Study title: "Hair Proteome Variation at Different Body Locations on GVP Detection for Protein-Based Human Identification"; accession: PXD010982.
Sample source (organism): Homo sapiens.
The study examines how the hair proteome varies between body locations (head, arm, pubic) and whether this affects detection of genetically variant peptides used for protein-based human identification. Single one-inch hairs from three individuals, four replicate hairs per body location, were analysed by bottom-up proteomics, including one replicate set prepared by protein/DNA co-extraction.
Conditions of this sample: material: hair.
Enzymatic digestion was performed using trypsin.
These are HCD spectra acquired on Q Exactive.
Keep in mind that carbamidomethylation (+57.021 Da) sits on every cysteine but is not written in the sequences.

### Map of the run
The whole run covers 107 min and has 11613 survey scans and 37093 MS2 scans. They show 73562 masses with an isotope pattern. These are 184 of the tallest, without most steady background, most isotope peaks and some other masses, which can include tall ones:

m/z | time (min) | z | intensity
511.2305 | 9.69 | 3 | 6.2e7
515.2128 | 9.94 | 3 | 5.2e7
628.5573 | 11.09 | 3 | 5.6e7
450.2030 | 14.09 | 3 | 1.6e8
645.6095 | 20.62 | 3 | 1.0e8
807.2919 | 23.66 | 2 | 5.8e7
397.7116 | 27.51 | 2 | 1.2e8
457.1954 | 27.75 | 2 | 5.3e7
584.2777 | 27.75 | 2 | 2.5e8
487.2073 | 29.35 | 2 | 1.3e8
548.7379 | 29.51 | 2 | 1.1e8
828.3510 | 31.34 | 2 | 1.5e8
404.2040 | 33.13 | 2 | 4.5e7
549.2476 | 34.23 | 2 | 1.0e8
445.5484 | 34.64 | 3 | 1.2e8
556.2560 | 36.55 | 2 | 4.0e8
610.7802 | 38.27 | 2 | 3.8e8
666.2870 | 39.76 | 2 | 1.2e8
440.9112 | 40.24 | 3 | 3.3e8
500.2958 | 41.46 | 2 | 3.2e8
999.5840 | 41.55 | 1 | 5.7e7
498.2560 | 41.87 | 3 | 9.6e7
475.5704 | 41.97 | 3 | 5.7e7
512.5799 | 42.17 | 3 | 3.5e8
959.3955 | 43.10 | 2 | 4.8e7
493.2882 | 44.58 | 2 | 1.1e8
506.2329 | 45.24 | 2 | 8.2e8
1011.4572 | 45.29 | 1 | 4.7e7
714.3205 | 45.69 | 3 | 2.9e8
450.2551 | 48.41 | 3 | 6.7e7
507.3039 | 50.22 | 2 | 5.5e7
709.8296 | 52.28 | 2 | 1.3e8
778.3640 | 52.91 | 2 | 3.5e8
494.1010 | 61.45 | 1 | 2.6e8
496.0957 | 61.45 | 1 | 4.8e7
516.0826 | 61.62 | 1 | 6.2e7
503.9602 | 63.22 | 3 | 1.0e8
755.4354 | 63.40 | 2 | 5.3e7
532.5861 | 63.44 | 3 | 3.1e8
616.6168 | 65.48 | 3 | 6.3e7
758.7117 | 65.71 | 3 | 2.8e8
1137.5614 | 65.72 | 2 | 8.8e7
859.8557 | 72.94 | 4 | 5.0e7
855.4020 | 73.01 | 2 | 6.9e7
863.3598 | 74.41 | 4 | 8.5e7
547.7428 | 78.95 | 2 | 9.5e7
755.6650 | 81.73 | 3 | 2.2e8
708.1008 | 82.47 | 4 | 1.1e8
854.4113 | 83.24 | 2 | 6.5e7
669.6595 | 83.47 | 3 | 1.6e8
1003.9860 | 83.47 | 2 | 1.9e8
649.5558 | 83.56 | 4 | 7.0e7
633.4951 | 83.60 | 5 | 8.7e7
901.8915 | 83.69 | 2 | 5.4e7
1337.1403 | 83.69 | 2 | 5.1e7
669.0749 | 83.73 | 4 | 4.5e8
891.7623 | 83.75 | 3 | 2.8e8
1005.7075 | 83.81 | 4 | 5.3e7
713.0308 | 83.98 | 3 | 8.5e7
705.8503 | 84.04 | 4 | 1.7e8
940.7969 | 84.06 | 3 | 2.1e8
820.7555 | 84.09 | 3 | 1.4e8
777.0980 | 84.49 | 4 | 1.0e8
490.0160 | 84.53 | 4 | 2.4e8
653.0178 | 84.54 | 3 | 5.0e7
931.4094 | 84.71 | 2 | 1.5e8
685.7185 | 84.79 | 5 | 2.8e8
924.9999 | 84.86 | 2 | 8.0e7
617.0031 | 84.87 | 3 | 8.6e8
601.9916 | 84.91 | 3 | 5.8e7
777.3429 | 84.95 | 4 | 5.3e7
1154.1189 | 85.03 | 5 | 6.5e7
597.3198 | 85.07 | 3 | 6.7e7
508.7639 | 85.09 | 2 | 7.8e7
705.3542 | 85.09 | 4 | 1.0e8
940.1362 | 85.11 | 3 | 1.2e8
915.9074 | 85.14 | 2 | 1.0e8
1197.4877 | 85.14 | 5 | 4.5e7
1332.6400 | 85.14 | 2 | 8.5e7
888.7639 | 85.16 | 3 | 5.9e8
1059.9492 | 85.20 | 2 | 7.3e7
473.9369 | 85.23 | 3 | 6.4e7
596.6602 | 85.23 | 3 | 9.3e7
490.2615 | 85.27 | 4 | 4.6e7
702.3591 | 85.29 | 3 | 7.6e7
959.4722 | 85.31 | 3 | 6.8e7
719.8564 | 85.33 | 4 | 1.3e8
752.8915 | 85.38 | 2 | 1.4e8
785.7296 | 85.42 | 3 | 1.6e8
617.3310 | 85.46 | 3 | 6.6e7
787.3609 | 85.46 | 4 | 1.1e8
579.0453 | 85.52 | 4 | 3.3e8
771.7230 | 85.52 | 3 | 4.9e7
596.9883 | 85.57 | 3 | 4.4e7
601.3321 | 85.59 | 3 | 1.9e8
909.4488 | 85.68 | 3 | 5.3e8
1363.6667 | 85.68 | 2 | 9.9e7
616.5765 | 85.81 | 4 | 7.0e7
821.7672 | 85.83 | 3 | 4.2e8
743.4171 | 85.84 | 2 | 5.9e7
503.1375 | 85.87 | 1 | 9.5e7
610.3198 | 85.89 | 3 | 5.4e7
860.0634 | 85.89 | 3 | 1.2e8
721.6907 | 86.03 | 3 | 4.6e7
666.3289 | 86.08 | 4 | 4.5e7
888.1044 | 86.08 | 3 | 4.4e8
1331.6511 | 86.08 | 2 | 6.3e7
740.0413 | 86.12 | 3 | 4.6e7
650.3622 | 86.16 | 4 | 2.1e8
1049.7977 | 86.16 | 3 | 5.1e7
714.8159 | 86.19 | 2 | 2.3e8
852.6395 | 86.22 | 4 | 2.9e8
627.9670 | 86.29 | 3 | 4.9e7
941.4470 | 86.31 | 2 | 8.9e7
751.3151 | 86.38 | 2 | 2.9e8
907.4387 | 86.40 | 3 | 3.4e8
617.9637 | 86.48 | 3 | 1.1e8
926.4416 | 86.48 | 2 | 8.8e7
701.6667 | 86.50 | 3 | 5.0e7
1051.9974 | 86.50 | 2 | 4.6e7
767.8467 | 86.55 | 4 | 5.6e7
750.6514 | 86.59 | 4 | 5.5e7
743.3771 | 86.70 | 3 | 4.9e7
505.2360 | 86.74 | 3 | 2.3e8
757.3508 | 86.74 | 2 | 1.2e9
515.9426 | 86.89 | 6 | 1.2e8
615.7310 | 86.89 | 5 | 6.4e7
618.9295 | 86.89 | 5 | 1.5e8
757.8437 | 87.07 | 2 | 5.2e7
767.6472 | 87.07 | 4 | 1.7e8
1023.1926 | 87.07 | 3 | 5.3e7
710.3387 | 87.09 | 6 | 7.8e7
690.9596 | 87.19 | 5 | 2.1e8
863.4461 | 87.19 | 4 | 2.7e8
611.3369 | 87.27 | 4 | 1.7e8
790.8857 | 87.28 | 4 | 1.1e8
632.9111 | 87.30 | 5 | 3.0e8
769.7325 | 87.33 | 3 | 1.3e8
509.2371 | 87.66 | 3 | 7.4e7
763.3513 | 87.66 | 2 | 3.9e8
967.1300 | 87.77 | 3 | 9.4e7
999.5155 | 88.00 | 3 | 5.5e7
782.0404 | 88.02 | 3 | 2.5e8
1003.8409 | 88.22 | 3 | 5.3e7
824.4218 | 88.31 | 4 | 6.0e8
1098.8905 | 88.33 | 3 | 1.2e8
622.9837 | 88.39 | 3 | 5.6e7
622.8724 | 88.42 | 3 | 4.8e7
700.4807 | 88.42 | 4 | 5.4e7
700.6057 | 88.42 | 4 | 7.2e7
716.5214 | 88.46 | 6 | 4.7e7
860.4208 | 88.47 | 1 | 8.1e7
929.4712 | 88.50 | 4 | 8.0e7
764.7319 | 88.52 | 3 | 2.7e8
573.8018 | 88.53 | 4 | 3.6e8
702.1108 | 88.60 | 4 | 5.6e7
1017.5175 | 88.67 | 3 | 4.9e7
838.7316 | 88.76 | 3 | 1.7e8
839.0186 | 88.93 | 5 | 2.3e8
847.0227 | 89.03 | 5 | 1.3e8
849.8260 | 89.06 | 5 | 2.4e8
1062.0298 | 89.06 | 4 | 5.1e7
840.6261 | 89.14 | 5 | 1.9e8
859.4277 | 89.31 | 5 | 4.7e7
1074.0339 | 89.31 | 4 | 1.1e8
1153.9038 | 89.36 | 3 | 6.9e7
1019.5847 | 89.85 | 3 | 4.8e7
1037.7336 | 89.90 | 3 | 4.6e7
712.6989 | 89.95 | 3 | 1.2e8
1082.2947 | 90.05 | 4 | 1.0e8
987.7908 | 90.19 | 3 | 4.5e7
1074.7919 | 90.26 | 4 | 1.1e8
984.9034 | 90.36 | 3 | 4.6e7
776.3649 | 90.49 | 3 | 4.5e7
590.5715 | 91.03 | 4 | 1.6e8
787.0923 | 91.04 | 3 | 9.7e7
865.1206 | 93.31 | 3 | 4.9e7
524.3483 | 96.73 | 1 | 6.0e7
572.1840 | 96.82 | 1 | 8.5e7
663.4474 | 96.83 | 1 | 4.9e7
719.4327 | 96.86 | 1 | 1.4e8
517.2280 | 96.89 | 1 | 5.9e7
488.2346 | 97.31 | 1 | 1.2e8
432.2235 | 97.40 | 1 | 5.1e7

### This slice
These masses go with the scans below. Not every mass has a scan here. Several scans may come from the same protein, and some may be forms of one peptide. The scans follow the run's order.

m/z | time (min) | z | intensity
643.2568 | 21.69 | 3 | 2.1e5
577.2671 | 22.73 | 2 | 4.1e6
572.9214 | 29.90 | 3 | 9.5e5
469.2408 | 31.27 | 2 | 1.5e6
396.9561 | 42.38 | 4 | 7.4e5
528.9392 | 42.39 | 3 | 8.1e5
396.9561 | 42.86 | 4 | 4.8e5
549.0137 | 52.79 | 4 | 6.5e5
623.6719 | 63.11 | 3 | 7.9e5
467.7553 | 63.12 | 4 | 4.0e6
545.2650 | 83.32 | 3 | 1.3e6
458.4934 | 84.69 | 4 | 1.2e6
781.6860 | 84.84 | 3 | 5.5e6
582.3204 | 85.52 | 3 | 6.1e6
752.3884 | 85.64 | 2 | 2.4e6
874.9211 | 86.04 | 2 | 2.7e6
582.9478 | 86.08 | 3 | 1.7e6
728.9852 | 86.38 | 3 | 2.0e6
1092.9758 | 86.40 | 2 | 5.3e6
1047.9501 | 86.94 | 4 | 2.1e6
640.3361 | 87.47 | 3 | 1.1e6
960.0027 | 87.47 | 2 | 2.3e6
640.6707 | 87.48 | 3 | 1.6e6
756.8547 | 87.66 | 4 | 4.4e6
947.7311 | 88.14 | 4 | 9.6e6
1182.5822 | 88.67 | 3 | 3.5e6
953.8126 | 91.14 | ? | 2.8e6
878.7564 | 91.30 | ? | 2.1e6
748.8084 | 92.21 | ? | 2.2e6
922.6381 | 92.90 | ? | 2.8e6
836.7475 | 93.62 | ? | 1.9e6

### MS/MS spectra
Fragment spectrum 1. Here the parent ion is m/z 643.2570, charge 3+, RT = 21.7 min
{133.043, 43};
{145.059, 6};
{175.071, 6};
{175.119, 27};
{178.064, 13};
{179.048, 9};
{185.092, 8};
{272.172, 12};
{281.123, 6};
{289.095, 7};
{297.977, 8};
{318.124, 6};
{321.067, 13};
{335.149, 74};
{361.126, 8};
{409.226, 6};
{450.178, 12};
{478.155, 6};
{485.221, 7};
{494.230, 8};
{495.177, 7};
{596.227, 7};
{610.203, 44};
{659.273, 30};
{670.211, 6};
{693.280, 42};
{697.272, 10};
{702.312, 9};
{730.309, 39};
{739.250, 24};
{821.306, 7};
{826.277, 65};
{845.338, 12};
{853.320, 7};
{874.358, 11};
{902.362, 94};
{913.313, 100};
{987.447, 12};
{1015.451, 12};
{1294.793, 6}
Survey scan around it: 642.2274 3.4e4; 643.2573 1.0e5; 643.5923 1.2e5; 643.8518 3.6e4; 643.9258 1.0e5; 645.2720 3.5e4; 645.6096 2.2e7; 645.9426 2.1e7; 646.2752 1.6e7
Match: GSDRDGAADGLSSECDCR [0.99]
From: Desmoglein-4 (DSG4, Q86SJ6)
Assignments:
  175.119 y1
  335.149 y2
  450.178 y3
  610.203 y4
  739.250 y5
  826.277 y6
  913.313 y7
  145.059 b2
  659.273 b7
  730.309 b8
  845.338 b9
  902.362 b10
  1015.451 b11
  318.124 y2-NH3
  361.126 y5-H2O(2+)
  702.312 a8
  874.358 a10
  987.447 a11
  175.071 SS internal
  133.043 C(cam) immonium

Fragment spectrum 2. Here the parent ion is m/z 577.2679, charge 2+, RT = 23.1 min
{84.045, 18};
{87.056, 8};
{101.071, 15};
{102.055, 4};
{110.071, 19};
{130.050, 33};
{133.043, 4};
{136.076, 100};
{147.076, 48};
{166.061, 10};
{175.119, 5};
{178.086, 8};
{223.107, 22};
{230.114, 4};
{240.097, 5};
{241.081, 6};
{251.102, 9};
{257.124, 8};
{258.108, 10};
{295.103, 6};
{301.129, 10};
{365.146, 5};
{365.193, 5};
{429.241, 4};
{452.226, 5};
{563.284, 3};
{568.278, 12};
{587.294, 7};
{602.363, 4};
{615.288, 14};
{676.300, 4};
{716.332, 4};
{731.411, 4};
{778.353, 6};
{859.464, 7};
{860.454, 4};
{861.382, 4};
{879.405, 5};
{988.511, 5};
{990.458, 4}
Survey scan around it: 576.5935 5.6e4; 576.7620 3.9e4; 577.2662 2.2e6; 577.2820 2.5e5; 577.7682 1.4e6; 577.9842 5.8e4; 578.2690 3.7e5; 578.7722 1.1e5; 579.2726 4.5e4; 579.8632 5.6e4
Match: YSNIHYTQQ [0.99]
From: Desmoglein-4 (DSG4, Q86SJ6)
Assignments:
  147.076 y1
  676.300 y5
  452.226 y7(2+)
  990.458 y8
  251.102 b2
  365.146 b3
  615.288 b5
  778.353 b6
  879.405 b7
  130.050 y1-NH3
  257.124 y2-H2O
  258.108 y2-NH3
  861.382 b7-H2O
  223.107 a2
  587.294 a5
  230.114 TQ internal
  301.129 HY internal
  365.193 NIH internal
  84.045 Q-NH3 immonium
  87.056 N immonium
  101.071 Q immonium
  110.071 H immonium
  136.076 Y immonium

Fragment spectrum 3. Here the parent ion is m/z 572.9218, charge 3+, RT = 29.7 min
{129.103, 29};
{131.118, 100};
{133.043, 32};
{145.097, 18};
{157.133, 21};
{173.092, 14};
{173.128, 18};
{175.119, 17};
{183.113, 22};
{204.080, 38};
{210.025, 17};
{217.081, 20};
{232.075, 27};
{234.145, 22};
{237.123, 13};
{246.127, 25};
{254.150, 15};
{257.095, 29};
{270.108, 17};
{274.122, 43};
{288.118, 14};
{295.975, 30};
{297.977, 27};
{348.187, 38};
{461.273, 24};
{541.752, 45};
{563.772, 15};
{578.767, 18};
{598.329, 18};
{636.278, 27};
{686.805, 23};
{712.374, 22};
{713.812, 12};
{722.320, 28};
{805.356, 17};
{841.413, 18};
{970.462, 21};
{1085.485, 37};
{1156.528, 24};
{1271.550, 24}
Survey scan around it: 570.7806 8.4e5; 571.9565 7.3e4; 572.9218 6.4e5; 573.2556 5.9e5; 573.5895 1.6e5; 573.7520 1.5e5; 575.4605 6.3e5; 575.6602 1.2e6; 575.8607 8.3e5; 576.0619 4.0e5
Match: LCATDADEENHLNSK [0.99]
From: Desmoglein-4 (DSG4, Q86SJ6)
Assignments:
  234.145 y2
  348.187 y3
  461.273 y4
  598.329 y5
  712.374 y6
  841.413 y7
  970.462 y8
  1085.485 y9
  1156.528 y10
  578.767 y10(2+)
  1271.550 y11
  636.278 y11(2+)
  686.805 y12(2+)
  722.320 y13(2+)
  274.122 b2
  129.103 y1-H2O
  713.812 y13-NH3(2+)
  246.127 a2
  145.097 AT-CO internal
  173.092 AT internal
  204.080 CA-CO internal
  217.081 TD internal
  232.075 CA internal
  270.108 ATD-H2O internal
  288.118 ATD internal
  133.043 C(cam) immonium

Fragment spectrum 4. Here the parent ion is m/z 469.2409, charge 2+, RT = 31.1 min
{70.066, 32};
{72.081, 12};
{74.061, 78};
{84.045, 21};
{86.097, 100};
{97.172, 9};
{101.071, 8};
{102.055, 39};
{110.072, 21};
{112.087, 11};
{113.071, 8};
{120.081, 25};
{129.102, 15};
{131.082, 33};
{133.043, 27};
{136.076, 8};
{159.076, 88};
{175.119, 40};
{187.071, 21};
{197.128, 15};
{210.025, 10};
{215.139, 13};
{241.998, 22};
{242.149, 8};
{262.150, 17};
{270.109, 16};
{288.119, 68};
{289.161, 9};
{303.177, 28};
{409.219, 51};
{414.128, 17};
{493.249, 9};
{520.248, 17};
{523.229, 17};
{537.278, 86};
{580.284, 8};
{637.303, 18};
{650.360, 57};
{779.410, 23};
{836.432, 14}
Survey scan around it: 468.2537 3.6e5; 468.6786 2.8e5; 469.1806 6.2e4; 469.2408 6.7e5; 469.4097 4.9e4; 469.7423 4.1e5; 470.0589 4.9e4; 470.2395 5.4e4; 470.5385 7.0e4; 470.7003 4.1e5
Match: TGEIQFSR [0.99]
From: Desmoglein-4 (DSG4, Q86SJ6)
Assignments:
  175.119 y1
  262.150 y2
  409.219 y3
  537.278 y4
  650.360 y5
  779.410 y6
  836.432 y7
  159.076 b2
  288.119 b3
  520.248 y4-NH3
  270.109 b3-H2O
  74.061 a1
  131.082 a2
  187.071 GE internal
  242.149 IQ internal
  84.045 E-H2O immonium
  86.097 L/I immonium
  101.071 Q immonium
  102.055 E immonium
  112.087 R-NH3 immonium
  120.081 F immonium

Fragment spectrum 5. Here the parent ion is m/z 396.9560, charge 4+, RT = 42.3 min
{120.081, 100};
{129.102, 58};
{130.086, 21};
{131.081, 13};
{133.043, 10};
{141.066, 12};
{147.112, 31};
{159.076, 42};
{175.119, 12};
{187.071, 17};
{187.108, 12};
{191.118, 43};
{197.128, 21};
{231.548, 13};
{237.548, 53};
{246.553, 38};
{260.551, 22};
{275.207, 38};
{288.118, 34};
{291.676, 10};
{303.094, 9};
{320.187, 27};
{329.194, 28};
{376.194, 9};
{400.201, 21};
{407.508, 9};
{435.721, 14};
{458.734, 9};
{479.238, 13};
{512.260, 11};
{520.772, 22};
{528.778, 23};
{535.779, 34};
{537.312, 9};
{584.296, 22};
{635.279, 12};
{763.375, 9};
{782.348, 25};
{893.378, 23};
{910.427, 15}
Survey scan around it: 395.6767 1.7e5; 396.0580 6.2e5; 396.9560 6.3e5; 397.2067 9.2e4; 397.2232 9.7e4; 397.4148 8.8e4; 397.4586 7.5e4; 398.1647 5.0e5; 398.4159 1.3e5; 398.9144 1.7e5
Match: TGEIQFSREFDKK [0.99]
From: Desmoglein-4 (DSG4, Q86SJ6)
Assignments:
  147.112 y1
  275.207 y2
  537.312 y4
  528.778 y8(2+)
  159.076 b2
  288.118 b3
  763.375 b7
  129.102 y1-H2O
  130.086 y1-NH3
  187.108 y3-NH3(2+)
  584.296 y9-NH3(2+)
  141.066 b2-H2O
  131.081 a2
  120.081 F immonium

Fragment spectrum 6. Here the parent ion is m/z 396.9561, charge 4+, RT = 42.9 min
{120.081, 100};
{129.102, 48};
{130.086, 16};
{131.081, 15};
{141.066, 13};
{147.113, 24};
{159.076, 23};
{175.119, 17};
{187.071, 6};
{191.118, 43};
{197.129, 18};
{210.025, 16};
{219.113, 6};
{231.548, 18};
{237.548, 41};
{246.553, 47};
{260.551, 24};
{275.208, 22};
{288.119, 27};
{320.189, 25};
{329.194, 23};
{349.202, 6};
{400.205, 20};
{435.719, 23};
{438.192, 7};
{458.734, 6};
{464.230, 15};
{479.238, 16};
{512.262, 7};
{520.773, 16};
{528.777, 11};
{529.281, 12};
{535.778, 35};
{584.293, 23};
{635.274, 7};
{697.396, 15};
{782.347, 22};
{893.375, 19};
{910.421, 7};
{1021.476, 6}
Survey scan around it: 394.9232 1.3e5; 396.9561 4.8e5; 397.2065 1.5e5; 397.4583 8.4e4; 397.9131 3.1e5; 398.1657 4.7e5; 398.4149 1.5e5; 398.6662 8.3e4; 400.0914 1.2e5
Same precursor as scan 5. The peaks in common include scan 5's b2, b3, y1, y2 and y8(2+).
Match: TGEIQFSREFDKK [0.90]
From: Desmoglein-4 (DSG4, Q86SJ6)
Assignments:
  147.113 y1
  275.208 y2
  528.777 y8(2+)
  159.076 b2
  288.119 b3
  129.102 y1-H2O
  130.086 y1-NH3
  584.293 y9-NH3(2+)
  141.066 b2-H2O
  131.081 a2
  120.081 F immonium
  529.281 y8(2+)+i

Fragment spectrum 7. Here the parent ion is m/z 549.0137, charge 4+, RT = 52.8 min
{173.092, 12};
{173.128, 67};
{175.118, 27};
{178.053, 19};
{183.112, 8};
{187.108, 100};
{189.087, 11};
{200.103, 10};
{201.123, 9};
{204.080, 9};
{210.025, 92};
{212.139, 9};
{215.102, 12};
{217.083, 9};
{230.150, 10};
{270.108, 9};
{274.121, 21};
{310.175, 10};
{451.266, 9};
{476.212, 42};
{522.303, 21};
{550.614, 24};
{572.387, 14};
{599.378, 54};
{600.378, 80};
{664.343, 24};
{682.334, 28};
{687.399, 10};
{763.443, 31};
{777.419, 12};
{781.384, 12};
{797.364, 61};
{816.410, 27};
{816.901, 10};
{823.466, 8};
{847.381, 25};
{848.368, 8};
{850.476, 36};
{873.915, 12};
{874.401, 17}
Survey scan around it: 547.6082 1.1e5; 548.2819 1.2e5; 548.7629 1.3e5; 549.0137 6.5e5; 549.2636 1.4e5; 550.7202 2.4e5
Match: LCATDADEENHLNSKIAYK at M+1 [0.90]
From: Desmoglein-4 (DSG4, Q86SJ6)
Assignments:
  310.175 y2
  823.466 y7
  816.410 y14(2+)
  873.915 y15(2+)
  274.121 b2

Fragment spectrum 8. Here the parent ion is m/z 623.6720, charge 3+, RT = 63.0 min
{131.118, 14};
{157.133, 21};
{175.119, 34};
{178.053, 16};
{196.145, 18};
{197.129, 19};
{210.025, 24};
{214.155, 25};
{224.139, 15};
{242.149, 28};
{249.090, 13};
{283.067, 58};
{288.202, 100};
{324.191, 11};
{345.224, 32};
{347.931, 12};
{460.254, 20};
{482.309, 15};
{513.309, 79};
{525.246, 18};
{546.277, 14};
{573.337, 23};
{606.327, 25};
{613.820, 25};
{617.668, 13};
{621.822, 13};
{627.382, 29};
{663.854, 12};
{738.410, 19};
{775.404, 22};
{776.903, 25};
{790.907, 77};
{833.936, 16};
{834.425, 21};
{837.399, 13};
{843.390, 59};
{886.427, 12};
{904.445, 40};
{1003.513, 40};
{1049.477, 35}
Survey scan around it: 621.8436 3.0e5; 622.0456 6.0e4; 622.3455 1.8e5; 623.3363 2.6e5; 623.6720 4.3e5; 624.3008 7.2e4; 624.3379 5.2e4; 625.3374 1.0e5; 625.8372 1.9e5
Match: ALNSRGEDLERPLELR at M+1 [0.90]
From: Desmoglein-4 (DSG4, Q86SJ6)
Assignments:
  175.119 y1
  288.202 y2
  627.382 y5
  513.309 y8(2+)
  663.854 y11(2+)
  843.390 b8
  790.907 b14(2+)
  776.903 y13-NH3(2+)
  833.936 y14-NH3(2+)
  157.133 a2
  617.668 parent-NH3(3+)

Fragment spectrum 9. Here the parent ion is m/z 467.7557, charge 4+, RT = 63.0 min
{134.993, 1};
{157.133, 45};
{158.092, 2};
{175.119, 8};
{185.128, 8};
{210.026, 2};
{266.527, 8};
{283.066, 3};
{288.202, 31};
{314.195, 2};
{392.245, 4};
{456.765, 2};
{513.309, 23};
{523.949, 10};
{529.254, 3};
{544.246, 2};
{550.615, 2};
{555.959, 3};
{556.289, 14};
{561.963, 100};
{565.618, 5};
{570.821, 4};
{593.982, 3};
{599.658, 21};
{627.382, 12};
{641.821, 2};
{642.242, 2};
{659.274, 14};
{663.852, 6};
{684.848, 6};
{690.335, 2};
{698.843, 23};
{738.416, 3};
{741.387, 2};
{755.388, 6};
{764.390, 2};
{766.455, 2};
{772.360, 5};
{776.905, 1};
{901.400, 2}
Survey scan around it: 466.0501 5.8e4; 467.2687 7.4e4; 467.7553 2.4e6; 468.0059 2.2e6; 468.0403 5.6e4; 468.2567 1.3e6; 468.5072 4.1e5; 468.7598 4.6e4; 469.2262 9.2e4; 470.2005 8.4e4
Match: ALNSRGEDLERPLELR [0.99]
From: Desmoglein-4 (DSG4, Q86SJ6)
Assignments:
  175.119 y1
  288.202 y2
  627.382 y5
  314.195 y5(2+)
  392.245 y6(2+)
  456.765 y7(2+)
  513.309 y8(2+)
  570.821 y9(2+)
  663.852 y11(2+)
  523.949 y13(3+)
  561.963 y14(3+)
  599.658 y15(3+)
  185.128 b2
  158.092 y1-NH3
  766.455 y6-NH3
  776.905 y13-NH3(2+)
  157.133 a2

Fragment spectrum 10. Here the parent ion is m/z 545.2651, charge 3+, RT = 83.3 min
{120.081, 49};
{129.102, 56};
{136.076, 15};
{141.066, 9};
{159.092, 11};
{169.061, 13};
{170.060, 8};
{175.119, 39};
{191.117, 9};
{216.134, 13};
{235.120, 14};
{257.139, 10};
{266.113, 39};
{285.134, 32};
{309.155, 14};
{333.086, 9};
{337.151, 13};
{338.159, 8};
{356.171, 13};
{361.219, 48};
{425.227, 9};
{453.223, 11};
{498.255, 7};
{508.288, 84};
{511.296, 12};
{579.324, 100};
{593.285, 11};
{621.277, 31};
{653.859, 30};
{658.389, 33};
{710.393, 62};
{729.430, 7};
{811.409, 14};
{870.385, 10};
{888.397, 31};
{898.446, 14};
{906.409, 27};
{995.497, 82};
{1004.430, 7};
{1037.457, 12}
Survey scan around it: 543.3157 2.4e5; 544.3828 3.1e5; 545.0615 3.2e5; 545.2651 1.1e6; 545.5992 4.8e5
Match: EGPAFHPSTMAFSVR [0.99]
From: Desmoglein-4 (DSG4, Q86SJ6)
Assignments:
  175.119 y1
  361.219 y3
  508.288 y4
  579.324 y5
  811.409 y7
  898.446 y8
  995.497 y9
  498.255 y9(2+)
  169.061 b2-H2O
  266.113 b3-H2O
  337.151 b4-H2O
  621.277 b6-H2O
  906.409 b9-H2O
  1037.457 b10-H2O
  235.120 HP internal
  257.139 FH-CO internal
  285.134 FH internal
  356.171 AFH internal
  453.223 PAFH internal
  120.081 F immonium

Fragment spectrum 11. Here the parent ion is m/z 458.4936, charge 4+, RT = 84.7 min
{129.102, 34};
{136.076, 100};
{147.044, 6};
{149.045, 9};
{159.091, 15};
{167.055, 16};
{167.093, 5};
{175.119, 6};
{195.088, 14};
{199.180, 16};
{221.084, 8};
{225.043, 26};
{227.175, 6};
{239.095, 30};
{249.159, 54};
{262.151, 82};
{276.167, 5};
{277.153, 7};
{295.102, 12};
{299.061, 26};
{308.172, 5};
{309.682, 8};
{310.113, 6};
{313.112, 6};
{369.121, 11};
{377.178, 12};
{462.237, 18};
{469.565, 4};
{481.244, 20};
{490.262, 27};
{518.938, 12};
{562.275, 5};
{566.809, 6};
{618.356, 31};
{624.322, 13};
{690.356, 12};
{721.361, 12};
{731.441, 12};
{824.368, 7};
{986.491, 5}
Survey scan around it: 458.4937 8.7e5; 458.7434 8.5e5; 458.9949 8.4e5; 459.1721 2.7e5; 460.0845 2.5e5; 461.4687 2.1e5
Match: YIIGHDAGSWLKIDSR [0.99]
From: Desmoglein-4 (DSG4, Q86SJ6)
Assignments:
  175.119 y1
  262.151 y2
  377.178 y3
  490.262 y4
  618.356 y5
  309.682 y5(2+)
  731.441 y6
  566.809 y10(2+)
  624.322 y11(2+)
  462.237 y12(3+)
  721.361 y13(2+)
  481.244 y13(3+)
  518.938 y14(3+)
  277.153 b2
  249.159 a2
  167.093 GH-CO internal
  195.088 GH internal
  199.180 II-CO internal
  227.175 II internal
  308.172 IGH internal
  310.113 GHD internal
  136.076 Y immonium
  159.091 W immonium

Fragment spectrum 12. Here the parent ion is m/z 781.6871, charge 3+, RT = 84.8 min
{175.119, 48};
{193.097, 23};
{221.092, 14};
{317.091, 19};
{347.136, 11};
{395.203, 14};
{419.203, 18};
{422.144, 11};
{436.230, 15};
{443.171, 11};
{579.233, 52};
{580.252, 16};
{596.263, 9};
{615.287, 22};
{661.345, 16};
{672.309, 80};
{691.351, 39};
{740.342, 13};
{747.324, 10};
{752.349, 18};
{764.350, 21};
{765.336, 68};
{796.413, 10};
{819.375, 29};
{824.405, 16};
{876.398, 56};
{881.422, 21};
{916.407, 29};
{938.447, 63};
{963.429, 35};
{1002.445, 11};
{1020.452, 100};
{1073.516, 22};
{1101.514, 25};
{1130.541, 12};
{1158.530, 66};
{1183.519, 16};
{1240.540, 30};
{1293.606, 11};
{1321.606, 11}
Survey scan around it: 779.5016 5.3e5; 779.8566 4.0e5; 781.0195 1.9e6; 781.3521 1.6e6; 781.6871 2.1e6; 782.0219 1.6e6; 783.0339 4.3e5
Match: RLGYGGGYGGYGYGSGFGGYGYR at M+2 [0.99]
From: Keratin-associated protein 19-5 (KRTAP19-5, Q3LI72) (or a close relative)
Assignments:
  175.119 y1
  395.203 y3
  615.287 y5
  672.309 y6
  819.375 y7
  876.398 y8
  963.429 y9
  1020.452 y10
  1183.519 y11
  1240.540 y12
  661.345 b7
  824.405 b8
  881.422 b9
  938.447 b10
  1101.514 b11
  1158.530 b12
  1321.606 b13
  1002.445 b21(2+)
  796.413 a8
  1073.516 a11
  1130.541 a12
  1293.606 a13
  193.097 GY-CO internal
  221.092 GY internal

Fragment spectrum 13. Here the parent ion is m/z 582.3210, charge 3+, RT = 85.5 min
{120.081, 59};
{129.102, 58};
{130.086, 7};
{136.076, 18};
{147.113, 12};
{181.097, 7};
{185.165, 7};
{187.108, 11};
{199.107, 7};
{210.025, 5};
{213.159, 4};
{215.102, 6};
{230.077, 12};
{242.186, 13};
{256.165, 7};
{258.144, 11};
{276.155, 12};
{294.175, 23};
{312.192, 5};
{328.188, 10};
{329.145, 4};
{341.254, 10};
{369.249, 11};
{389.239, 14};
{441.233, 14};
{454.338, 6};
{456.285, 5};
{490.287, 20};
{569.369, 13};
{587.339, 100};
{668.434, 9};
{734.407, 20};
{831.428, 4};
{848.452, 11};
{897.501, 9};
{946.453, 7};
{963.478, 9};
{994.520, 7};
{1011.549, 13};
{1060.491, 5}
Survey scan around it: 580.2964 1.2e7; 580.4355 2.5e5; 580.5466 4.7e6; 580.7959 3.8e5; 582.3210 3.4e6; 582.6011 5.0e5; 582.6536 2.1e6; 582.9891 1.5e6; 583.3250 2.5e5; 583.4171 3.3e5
Match: IKVLDVNDNFPTLEK [0.99]
From: Desmoglein-4 (DSG4, Q86SJ6)
Assignments:
  147.113 y1
  276.155 y2
  389.239 y3
  490.287 y4
  587.339 y5
  294.175 y5(2+)
  734.407 y6
  848.452 y7
  963.478 y8
  242.186 b2
  341.254 b3
  454.338 b4
  569.369 b5
  668.434 b6
  897.501 b8
  1011.549 b9
  129.102 y1-H2O
  130.086 y1-NH3
  258.144 y2-H2O
  831.428 y7-NH3
  946.453 y8-NH3
  1060.491 y9-NH3
  994.520 b9-NH3
  181.097 PT-H2O internal
  185.165 VL-CO internal
  187.108 DV-CO internal
  199.107 PT internal
  213.159 VL internal
  215.102 DV internal
  230.077 ND internal
  312.192 PTL internal
  328.188 VLD internal
  329.145 DVN internal
  441.233 PTLE internal
  456.285 KVLD internal
  120.081 F immonium

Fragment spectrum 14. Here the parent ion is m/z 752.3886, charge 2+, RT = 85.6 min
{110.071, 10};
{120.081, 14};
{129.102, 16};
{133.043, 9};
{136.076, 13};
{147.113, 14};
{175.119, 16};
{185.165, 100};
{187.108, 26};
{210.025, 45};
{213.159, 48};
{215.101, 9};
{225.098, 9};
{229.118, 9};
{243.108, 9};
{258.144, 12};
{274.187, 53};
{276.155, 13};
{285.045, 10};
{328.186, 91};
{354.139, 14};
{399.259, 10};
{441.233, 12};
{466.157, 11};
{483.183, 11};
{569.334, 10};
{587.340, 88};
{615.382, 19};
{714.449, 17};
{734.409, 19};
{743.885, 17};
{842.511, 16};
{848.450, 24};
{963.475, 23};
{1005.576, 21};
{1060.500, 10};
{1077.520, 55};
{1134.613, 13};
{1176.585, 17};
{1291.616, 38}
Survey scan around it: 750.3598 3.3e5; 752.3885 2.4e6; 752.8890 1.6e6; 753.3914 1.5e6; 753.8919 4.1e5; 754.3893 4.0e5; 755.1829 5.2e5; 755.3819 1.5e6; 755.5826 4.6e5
Relative to scan 13, this peptide measures about 241.18 Da lighter. The peaks in common include that scan's y1, y2, y5, y6, y7 and y8. Shifted by that mass: scan 13's b4 to 213.159 (b2 here), b5 to 328.186 (b3 here).
Match: VLDVNDNFPTLEK [0.99]
From: Desmoglein-4 (DSG4, Q86SJ6)
Assignments:
  147.113 y1
  276.155 y2
  587.340 y5
  734.409 y6
  848.450 y7
  963.475 y8
  1077.520 y9
  1176.585 y10
  1291.616 y11
  213.159 b2
  328.186 b3
  129.102 y1-H2O
  258.144 y2-H2O
  569.334 y5-H2O
  1060.500 y9-NH3
  185.165 a2
  187.108 DV-CO internal
  215.101 DV internal
  229.118 LD internal
  441.233 PTLE internal
  120.081 F immonium

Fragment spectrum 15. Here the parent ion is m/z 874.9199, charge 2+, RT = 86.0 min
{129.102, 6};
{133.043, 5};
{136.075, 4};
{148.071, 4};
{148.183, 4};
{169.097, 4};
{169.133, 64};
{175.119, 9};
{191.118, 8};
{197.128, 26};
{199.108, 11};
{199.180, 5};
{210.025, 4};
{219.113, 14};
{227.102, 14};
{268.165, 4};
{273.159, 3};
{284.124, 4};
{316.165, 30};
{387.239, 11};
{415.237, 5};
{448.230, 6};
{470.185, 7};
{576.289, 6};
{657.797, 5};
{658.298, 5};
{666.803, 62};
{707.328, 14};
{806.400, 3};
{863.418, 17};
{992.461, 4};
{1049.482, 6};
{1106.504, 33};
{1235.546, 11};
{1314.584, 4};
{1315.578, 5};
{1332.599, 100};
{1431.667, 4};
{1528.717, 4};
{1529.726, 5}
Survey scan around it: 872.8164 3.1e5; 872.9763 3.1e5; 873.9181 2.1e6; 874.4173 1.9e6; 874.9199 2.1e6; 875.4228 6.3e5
Match: FAPVPEGGEGVMQSWR at M+2 [0.99]
From: Desmoglein-4 (DSG4, Q86SJ6)
Assignments:
  175.119 y1
  448.230 y3
  576.289 y4
  707.328 y5
  806.400 y6
  863.418 y7
  992.461 y8
  1049.482 y9
  1106.504 y10
  1235.546 y11
  1332.599 y12
  666.803 y12(2+)
  1431.667 y13
  1528.717 y14
  219.113 b2
  316.165 b3
  415.237 b4
  1314.584 y12-H2O
  1315.578 y12-NH3
  657.797 y12-H2O(2+)
  191.118 a2
  387.239 a4
  169.097 AP internal
  169.133 PV-CO internal
  197.128 PV internal
  199.108 PE-CO internal
  227.102 PE internal
  268.165 APV internal
  284.124 PEG internal
  470.185 PEGGE internal
  658.298 y12-H2O(2+)+i
  1529.726 y14+i

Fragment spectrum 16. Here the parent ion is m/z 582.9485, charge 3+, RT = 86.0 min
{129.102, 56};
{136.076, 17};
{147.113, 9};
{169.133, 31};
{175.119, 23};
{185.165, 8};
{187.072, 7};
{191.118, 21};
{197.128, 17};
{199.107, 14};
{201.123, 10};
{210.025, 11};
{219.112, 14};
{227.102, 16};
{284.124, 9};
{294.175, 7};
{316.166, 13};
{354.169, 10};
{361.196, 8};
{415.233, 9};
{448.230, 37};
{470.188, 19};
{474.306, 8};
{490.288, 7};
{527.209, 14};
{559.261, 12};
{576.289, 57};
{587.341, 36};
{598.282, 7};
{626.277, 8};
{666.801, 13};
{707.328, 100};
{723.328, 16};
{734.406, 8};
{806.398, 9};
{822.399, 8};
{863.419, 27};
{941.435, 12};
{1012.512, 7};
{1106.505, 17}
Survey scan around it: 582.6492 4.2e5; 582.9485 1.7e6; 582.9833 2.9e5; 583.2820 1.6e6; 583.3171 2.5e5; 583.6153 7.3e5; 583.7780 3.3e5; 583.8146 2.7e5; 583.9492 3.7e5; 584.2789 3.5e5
Match: FAPVPEGGEGVMQSWR [0.99]
From: Desmoglein-4 (DSG4, Q86SJ6)
Assignments:
  175.119 y1
  361.196 y2
  448.230 y3
  576.289 y4
  707.328 y5
  354.169 y5(2+)
  806.398 y6
  863.419 y7
  1106.505 y10
  666.801 y12(2+)
  219.112 b2
  316.166 b3
  415.233 b4
  941.435 b10
  559.261 y4-NH3
  191.118 a2
  169.133 PV-CO internal
  187.072 EG internal
  197.128 PV internal
  199.107 PE-CO internal
  227.102 PE internal
  284.124 PEG internal
  470.188 PEGGE internal
  527.209 PEGGEG internal

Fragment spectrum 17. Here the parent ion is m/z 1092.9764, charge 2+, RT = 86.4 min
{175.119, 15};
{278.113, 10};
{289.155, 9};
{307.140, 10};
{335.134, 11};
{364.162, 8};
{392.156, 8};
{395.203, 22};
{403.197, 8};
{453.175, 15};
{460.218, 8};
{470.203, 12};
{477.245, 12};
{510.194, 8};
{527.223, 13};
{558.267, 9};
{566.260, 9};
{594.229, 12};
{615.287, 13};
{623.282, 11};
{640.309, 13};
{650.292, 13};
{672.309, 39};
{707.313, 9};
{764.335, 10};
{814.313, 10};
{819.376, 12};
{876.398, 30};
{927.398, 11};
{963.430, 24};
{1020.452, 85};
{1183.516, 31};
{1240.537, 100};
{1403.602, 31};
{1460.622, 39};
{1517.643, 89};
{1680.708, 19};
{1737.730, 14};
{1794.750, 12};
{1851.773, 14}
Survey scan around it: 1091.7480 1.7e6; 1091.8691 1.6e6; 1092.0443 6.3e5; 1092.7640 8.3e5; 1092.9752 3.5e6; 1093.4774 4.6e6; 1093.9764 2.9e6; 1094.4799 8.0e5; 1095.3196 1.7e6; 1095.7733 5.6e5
Match: LGYGGGYGGYGYGSGFGGYGYR [0.99]
From: Keratin-associated protein 19-5 (KRTAP19-5, Q3LI72) (or a close relative)
Assignments:
  175.119 y1
  395.203 y3
  558.267 y4
  615.287 y5
  672.309 y6
  819.376 y7
  876.398 y8
  963.430 y9
  1020.452 y10
  1183.516 y11
  1240.537 y12
  1403.602 y13
  1460.622 y14
  1517.643 y15
  1680.708 y16
  1737.730 y17
  1794.750 y18
  1851.773 y19
  650.292 b7-H2O
  707.313 b8-H2O
  764.335 b9-H2O
  927.398 b10-H2O
  278.113 GYG internal
  335.134 GYGG internal

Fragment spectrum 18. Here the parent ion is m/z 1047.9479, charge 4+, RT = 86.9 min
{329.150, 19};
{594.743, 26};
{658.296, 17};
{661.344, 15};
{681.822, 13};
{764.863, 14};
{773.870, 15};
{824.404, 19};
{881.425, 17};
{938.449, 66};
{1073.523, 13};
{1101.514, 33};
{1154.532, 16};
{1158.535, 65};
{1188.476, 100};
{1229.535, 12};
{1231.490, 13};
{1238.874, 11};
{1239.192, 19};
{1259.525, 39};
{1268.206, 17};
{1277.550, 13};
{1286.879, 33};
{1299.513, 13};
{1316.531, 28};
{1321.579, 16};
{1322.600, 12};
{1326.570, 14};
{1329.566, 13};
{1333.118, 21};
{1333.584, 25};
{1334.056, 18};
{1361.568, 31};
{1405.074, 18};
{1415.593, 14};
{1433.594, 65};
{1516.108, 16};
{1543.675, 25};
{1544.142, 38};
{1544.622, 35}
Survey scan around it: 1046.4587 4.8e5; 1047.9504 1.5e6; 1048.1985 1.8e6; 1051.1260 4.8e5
Match: RLGYGGGYGGYGYGSGFGGYGYRSCRPSCYGGYGFSGFY at M+2 [0.90]
From: Keratin-associated protein 19-5 (KRTAP19-5, Q3LI72) (or a close relative)
Assignments:
  329.150 y2
  1259.525 y22(2+)
  1361.568 y24(2+)
  1405.074 y25(2+)
  1433.594 y26(2+)
  661.344 b7
  824.404 b8
  881.425 b9
  938.449 b10
  1101.514 b11
  1158.535 b12
  1238.874 b35(3+)
  1286.879 b37(3+)
  1073.523 a11

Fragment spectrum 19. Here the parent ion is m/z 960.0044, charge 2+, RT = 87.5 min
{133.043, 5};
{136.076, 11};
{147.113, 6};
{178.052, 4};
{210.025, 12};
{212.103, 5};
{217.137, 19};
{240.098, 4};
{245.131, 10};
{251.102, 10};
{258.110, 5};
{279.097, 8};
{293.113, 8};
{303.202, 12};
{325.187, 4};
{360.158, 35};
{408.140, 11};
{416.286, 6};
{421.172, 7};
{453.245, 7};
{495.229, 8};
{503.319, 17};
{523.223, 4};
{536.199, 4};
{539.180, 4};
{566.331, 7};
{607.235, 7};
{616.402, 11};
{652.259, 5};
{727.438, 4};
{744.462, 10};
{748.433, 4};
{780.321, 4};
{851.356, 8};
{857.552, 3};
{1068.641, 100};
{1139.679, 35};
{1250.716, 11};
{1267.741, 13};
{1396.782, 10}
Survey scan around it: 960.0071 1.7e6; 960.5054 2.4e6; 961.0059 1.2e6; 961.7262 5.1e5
Match: MLDYEQAPNIQLSIGVK [0.99]
From: Desmoglein-4 (DSG4, Q86SJ6)
Assignments:
  147.113 y1
  303.202 y3
  416.286 y4
  503.319 y5
  616.402 y6
  744.462 y7
  857.552 y8
  1068.641 y10
  1139.679 y11
  1267.741 y12
  1396.782 y13
  245.131 b2
  360.158 b3
  523.223 b4
  652.259 b5
  780.321 b6
  851.356 b7
  727.438 y7-NH3
  1250.716 y12-NH3
  217.137 a2
  495.229 a4
  212.103 PN internal
  240.098 EQ-H2O internal
  251.102 DY-CO internal
  258.110 EQ internal
  279.097 DY internal
  293.113 YE internal
  325.187 PNI internal
  408.140 DYE internal
  421.172 YEQ internal
  453.245 PNIQ internal
  536.199 DYEQ internal
  566.331 PNIQL internal
  136.076 Y immonium

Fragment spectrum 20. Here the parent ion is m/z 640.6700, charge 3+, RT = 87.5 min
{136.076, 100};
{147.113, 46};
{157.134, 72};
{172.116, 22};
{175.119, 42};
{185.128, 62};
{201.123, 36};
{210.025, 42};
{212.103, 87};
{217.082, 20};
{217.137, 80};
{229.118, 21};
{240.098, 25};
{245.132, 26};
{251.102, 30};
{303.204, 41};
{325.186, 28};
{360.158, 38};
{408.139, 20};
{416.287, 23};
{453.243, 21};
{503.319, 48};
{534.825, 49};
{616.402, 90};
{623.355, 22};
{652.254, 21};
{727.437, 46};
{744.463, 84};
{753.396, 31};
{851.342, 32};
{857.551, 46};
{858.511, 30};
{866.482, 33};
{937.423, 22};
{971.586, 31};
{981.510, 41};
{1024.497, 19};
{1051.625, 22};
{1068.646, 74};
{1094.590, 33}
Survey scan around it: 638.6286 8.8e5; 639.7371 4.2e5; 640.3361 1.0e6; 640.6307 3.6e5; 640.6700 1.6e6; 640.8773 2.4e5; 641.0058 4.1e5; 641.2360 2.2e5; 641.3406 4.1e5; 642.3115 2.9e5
Match: MLDYEQAPNIQLSIGVK at M+1 [0.99]
From: Desmoglein-4 (DSG4, Q86SJ6)
Assignments:
  147.113 y1
  303.204 y3
  416.287 y4
  503.319 y5
  616.402 y6
  744.463 y7
  857.551 y8
  971.586 y9
  1068.646 y10
  534.825 y10(2+)
  245.132 b2
  360.158 b3
  727.437 y7-NH3
  1051.625 y10-NH3
  217.137 a2
  201.123 LS internal
  212.103 PN internal
  229.118 LD internal
  325.186 PNI internal
  408.139 DYE internal
  453.243 PNIQ internal
  136.076 Y immonium

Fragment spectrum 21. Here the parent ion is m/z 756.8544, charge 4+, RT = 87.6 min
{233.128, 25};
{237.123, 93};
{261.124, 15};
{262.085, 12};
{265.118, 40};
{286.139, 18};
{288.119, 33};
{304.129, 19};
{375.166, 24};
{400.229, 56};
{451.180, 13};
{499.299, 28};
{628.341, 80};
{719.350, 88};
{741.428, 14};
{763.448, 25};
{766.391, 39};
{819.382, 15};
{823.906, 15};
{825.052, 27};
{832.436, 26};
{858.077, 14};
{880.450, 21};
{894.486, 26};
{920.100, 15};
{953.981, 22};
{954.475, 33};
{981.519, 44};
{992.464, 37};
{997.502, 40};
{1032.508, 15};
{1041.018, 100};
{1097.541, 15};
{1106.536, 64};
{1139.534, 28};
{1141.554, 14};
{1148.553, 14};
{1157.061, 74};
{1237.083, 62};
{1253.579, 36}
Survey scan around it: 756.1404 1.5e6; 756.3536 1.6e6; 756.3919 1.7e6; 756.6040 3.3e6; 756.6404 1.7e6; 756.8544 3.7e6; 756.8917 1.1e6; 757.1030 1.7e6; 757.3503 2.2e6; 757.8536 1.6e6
Match: YTGEVCTMSSFLDREQHSMYNLVVR at M+2 [0.99]
From: Desmoglein-4 (DSG4, Q86SJ6)
Assignments:
  763.448 y6
  894.486 y7
  981.519 y8
  766.391 y12(2+)
  823.906 y13(2+)
  880.450 y14(2+)
  953.981 y15(2+)
  997.502 y16(2+)
  1041.018 y17(2+)
  1106.536 y18(2+)
  1157.061 y19(2+)
  1237.083 y20(2+)
  825.052 y20(3+)
  858.077 y21(3+)
  920.100 y23(3+)
  265.118 b2
  451.180 b4
  1032.508 y17-NH3(2+)
  1097.541 y18-H2O(2+)
  1148.553 y19-NH3(2+)
  304.129 b3-H2O
  237.123 a2
  262.085 CT internal
  286.139 GEV internal
  288.119 TGE internal
  954.475 y15(2+)+i

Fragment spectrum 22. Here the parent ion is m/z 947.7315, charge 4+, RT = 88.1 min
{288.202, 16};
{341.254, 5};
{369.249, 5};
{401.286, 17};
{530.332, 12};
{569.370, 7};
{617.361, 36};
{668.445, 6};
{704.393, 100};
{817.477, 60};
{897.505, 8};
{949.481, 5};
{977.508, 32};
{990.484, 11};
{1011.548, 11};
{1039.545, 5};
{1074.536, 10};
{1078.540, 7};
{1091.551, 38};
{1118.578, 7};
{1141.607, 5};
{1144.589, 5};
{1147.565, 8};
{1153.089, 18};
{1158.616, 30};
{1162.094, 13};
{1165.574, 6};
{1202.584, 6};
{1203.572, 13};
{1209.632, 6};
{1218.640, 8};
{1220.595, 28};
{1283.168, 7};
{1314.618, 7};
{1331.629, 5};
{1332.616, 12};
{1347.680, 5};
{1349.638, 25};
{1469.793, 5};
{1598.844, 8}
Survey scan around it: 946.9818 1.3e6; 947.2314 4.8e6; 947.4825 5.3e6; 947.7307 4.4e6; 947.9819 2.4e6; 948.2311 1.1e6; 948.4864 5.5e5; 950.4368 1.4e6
Match: IKVLDVNDNFPTLEKTSYSASIEENCLSSELIR at M+3 [0.99]
From: Desmoglein-4 (DSG4, Q86SJ6)
Assignments:
  288.202 y2
  401.286 y3
  530.332 y4
  617.361 y5
  704.393 y6
  817.477 y7
  977.508 y8
  1091.551 y9
  1220.595 y10
  1349.638 y11
  341.254 b3
  569.370 b5
  897.505 b8
  1011.548 b9
  1158.616 b10
  1469.793 b13
  1598.844 b14
  1039.545 b18(2+)
  1118.578 b20(2+)
  1162.094 b21(2+)
  1218.640 b22(2+)
  1283.168 b23(2+)
  1347.680 b24(2+)
  1202.584 y10-H2O
  1203.572 y10-NH3
  1331.629 y11-H2O
  1332.616 y11-NH3
  1153.089 b21-H2O(2+)
  1209.632 b22-H2O(2+)

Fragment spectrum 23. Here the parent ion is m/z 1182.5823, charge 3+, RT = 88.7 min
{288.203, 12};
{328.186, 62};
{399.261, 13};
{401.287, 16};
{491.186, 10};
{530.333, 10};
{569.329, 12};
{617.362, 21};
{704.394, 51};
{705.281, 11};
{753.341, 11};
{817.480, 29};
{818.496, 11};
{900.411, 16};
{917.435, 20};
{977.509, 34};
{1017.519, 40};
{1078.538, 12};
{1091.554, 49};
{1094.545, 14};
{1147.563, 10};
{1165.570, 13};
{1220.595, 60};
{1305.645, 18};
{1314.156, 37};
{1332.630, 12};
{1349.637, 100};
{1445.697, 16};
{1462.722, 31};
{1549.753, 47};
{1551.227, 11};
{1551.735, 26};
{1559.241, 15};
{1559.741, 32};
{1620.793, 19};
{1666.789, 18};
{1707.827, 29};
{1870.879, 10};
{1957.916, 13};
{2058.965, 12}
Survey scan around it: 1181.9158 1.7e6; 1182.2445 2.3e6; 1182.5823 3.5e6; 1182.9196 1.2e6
Match: VLDVNDNFPTLEKTSYSASIEENCLSSELIR at M+2 [0.99]
From: Desmoglein-4 (DSG4, Q86SJ6)
Assignments:
  288.203 y2
  401.287 y3
  530.333 y4
  617.362 y5
  704.394 y6
  817.480 y7
  977.509 y8
  1091.554 y9
  1220.595 y10
  1349.637 y11
  1462.722 y12
  1549.753 y13
  1620.793 y14
  1707.827 y15
  1870.879 y16
  1957.916 y17
  2058.965 y18
  1314.156 y23(2+)
  1559.241 y27(2+)
  328.186 b3
  917.435 b8
  1445.697 y12-NH3
  1305.645 y23-NH3(2+)
  753.341 b7-NH3
  900.411 b8-NH3
  491.186 NDNF internal
  569.329 PTLEK internal
  1559.741 y27(2+)+i

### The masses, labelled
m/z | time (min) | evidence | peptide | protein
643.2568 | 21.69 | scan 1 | GSDRDGAADGLSSECDCR | DSG4
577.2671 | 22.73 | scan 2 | YSNIHYTQQ | DSG4
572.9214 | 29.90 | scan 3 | LCATDADEENHLNSK | DSG4
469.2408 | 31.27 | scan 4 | TGEIQFSR | DSG4
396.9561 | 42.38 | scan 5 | TGEIQFSREFDKK | DSG4
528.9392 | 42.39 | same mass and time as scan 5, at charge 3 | TGEIQFSREFDKK | DSG4
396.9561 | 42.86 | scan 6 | TGEIQFSREFDKK | DSG4
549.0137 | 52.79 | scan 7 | LCATDADEENHLNSKIAYK at M+1 | DSG4
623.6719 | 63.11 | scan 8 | ALNSRGEDLERPLELR at M+1 | DSG4
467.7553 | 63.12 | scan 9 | ALNSRGEDLERPLELR | DSG4
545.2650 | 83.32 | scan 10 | EGPAFHPSTMAFSVR | DSG4
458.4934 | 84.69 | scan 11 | YIIGHDAGSWLKIDSR | DSG4
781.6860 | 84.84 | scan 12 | RLGYGGGYGGYGYGSGFGGYGYR at M+2 | KRTAP19-5 (or a close relative)
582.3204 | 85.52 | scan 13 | IKVLDVNDNFPTLEK | DSG4
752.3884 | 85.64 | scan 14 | VLDVNDNFPTLEK | DSG4
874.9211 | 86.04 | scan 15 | FAPVPEGGEGVMQSWR at M+2 | DSG4
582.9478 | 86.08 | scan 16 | FAPVPEGGEGVMQSWR | DSG4
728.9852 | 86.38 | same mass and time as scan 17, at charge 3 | LGYGGGYGGYGYGSGFGGYGYR | KRTAP19-5 (or a close relative)
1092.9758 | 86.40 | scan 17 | LGYGGGYGGYGYGSGFGGYGYR | KRTAP19-5 (or a close relative)
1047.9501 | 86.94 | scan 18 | RLGYGGGYGGYGYGSGFGGYGYRSCRPSCYGGYGFSGFY at M+2 | KRTAP19-5 (or a close relative)
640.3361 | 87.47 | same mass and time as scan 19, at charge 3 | MLDYEQAPNIQLSIGVK | DSG4
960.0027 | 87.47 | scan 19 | MLDYEQAPNIQLSIGVK | DSG4
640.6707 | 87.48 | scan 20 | MLDYEQAPNIQLSIGVK at M+1 | DSG4
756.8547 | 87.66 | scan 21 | YTGEVCTMSSFLDREQHSMYNLVVR at M+2 | DSG4
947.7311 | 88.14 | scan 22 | IKVLDVNDNFPTLEKTSYSASIEENCLSSELIR at M+3 | DSG4
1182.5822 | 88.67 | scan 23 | VLDVNDNFPTLEKTSYSASIEENCLSSELIR at M+2 | DSG4
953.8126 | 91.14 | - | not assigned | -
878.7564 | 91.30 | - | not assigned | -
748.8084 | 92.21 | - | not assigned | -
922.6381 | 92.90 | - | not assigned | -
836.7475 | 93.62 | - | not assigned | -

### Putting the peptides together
- Scans 1, 2, 3, 4, 5, 6, 7, 8, 9, 10, 11, 13, 14, 15, 16, 19, 20, 21, 22 and 23: 16 peptides of Desmoglein-4 (DSG4, Q86SJ6). These scans cover residues 129-144, 179-197, 214-289, 336-352, 381-395, 427-455, 667-682 and 1032-1040 of its 1040 residues.
- Scans 12, 17 and 18: 3 peptides of Keratin-associated protein 19-5 (KRTAP19-5, Q3LI72). These scans cover residues 34-72 of its 72 residues.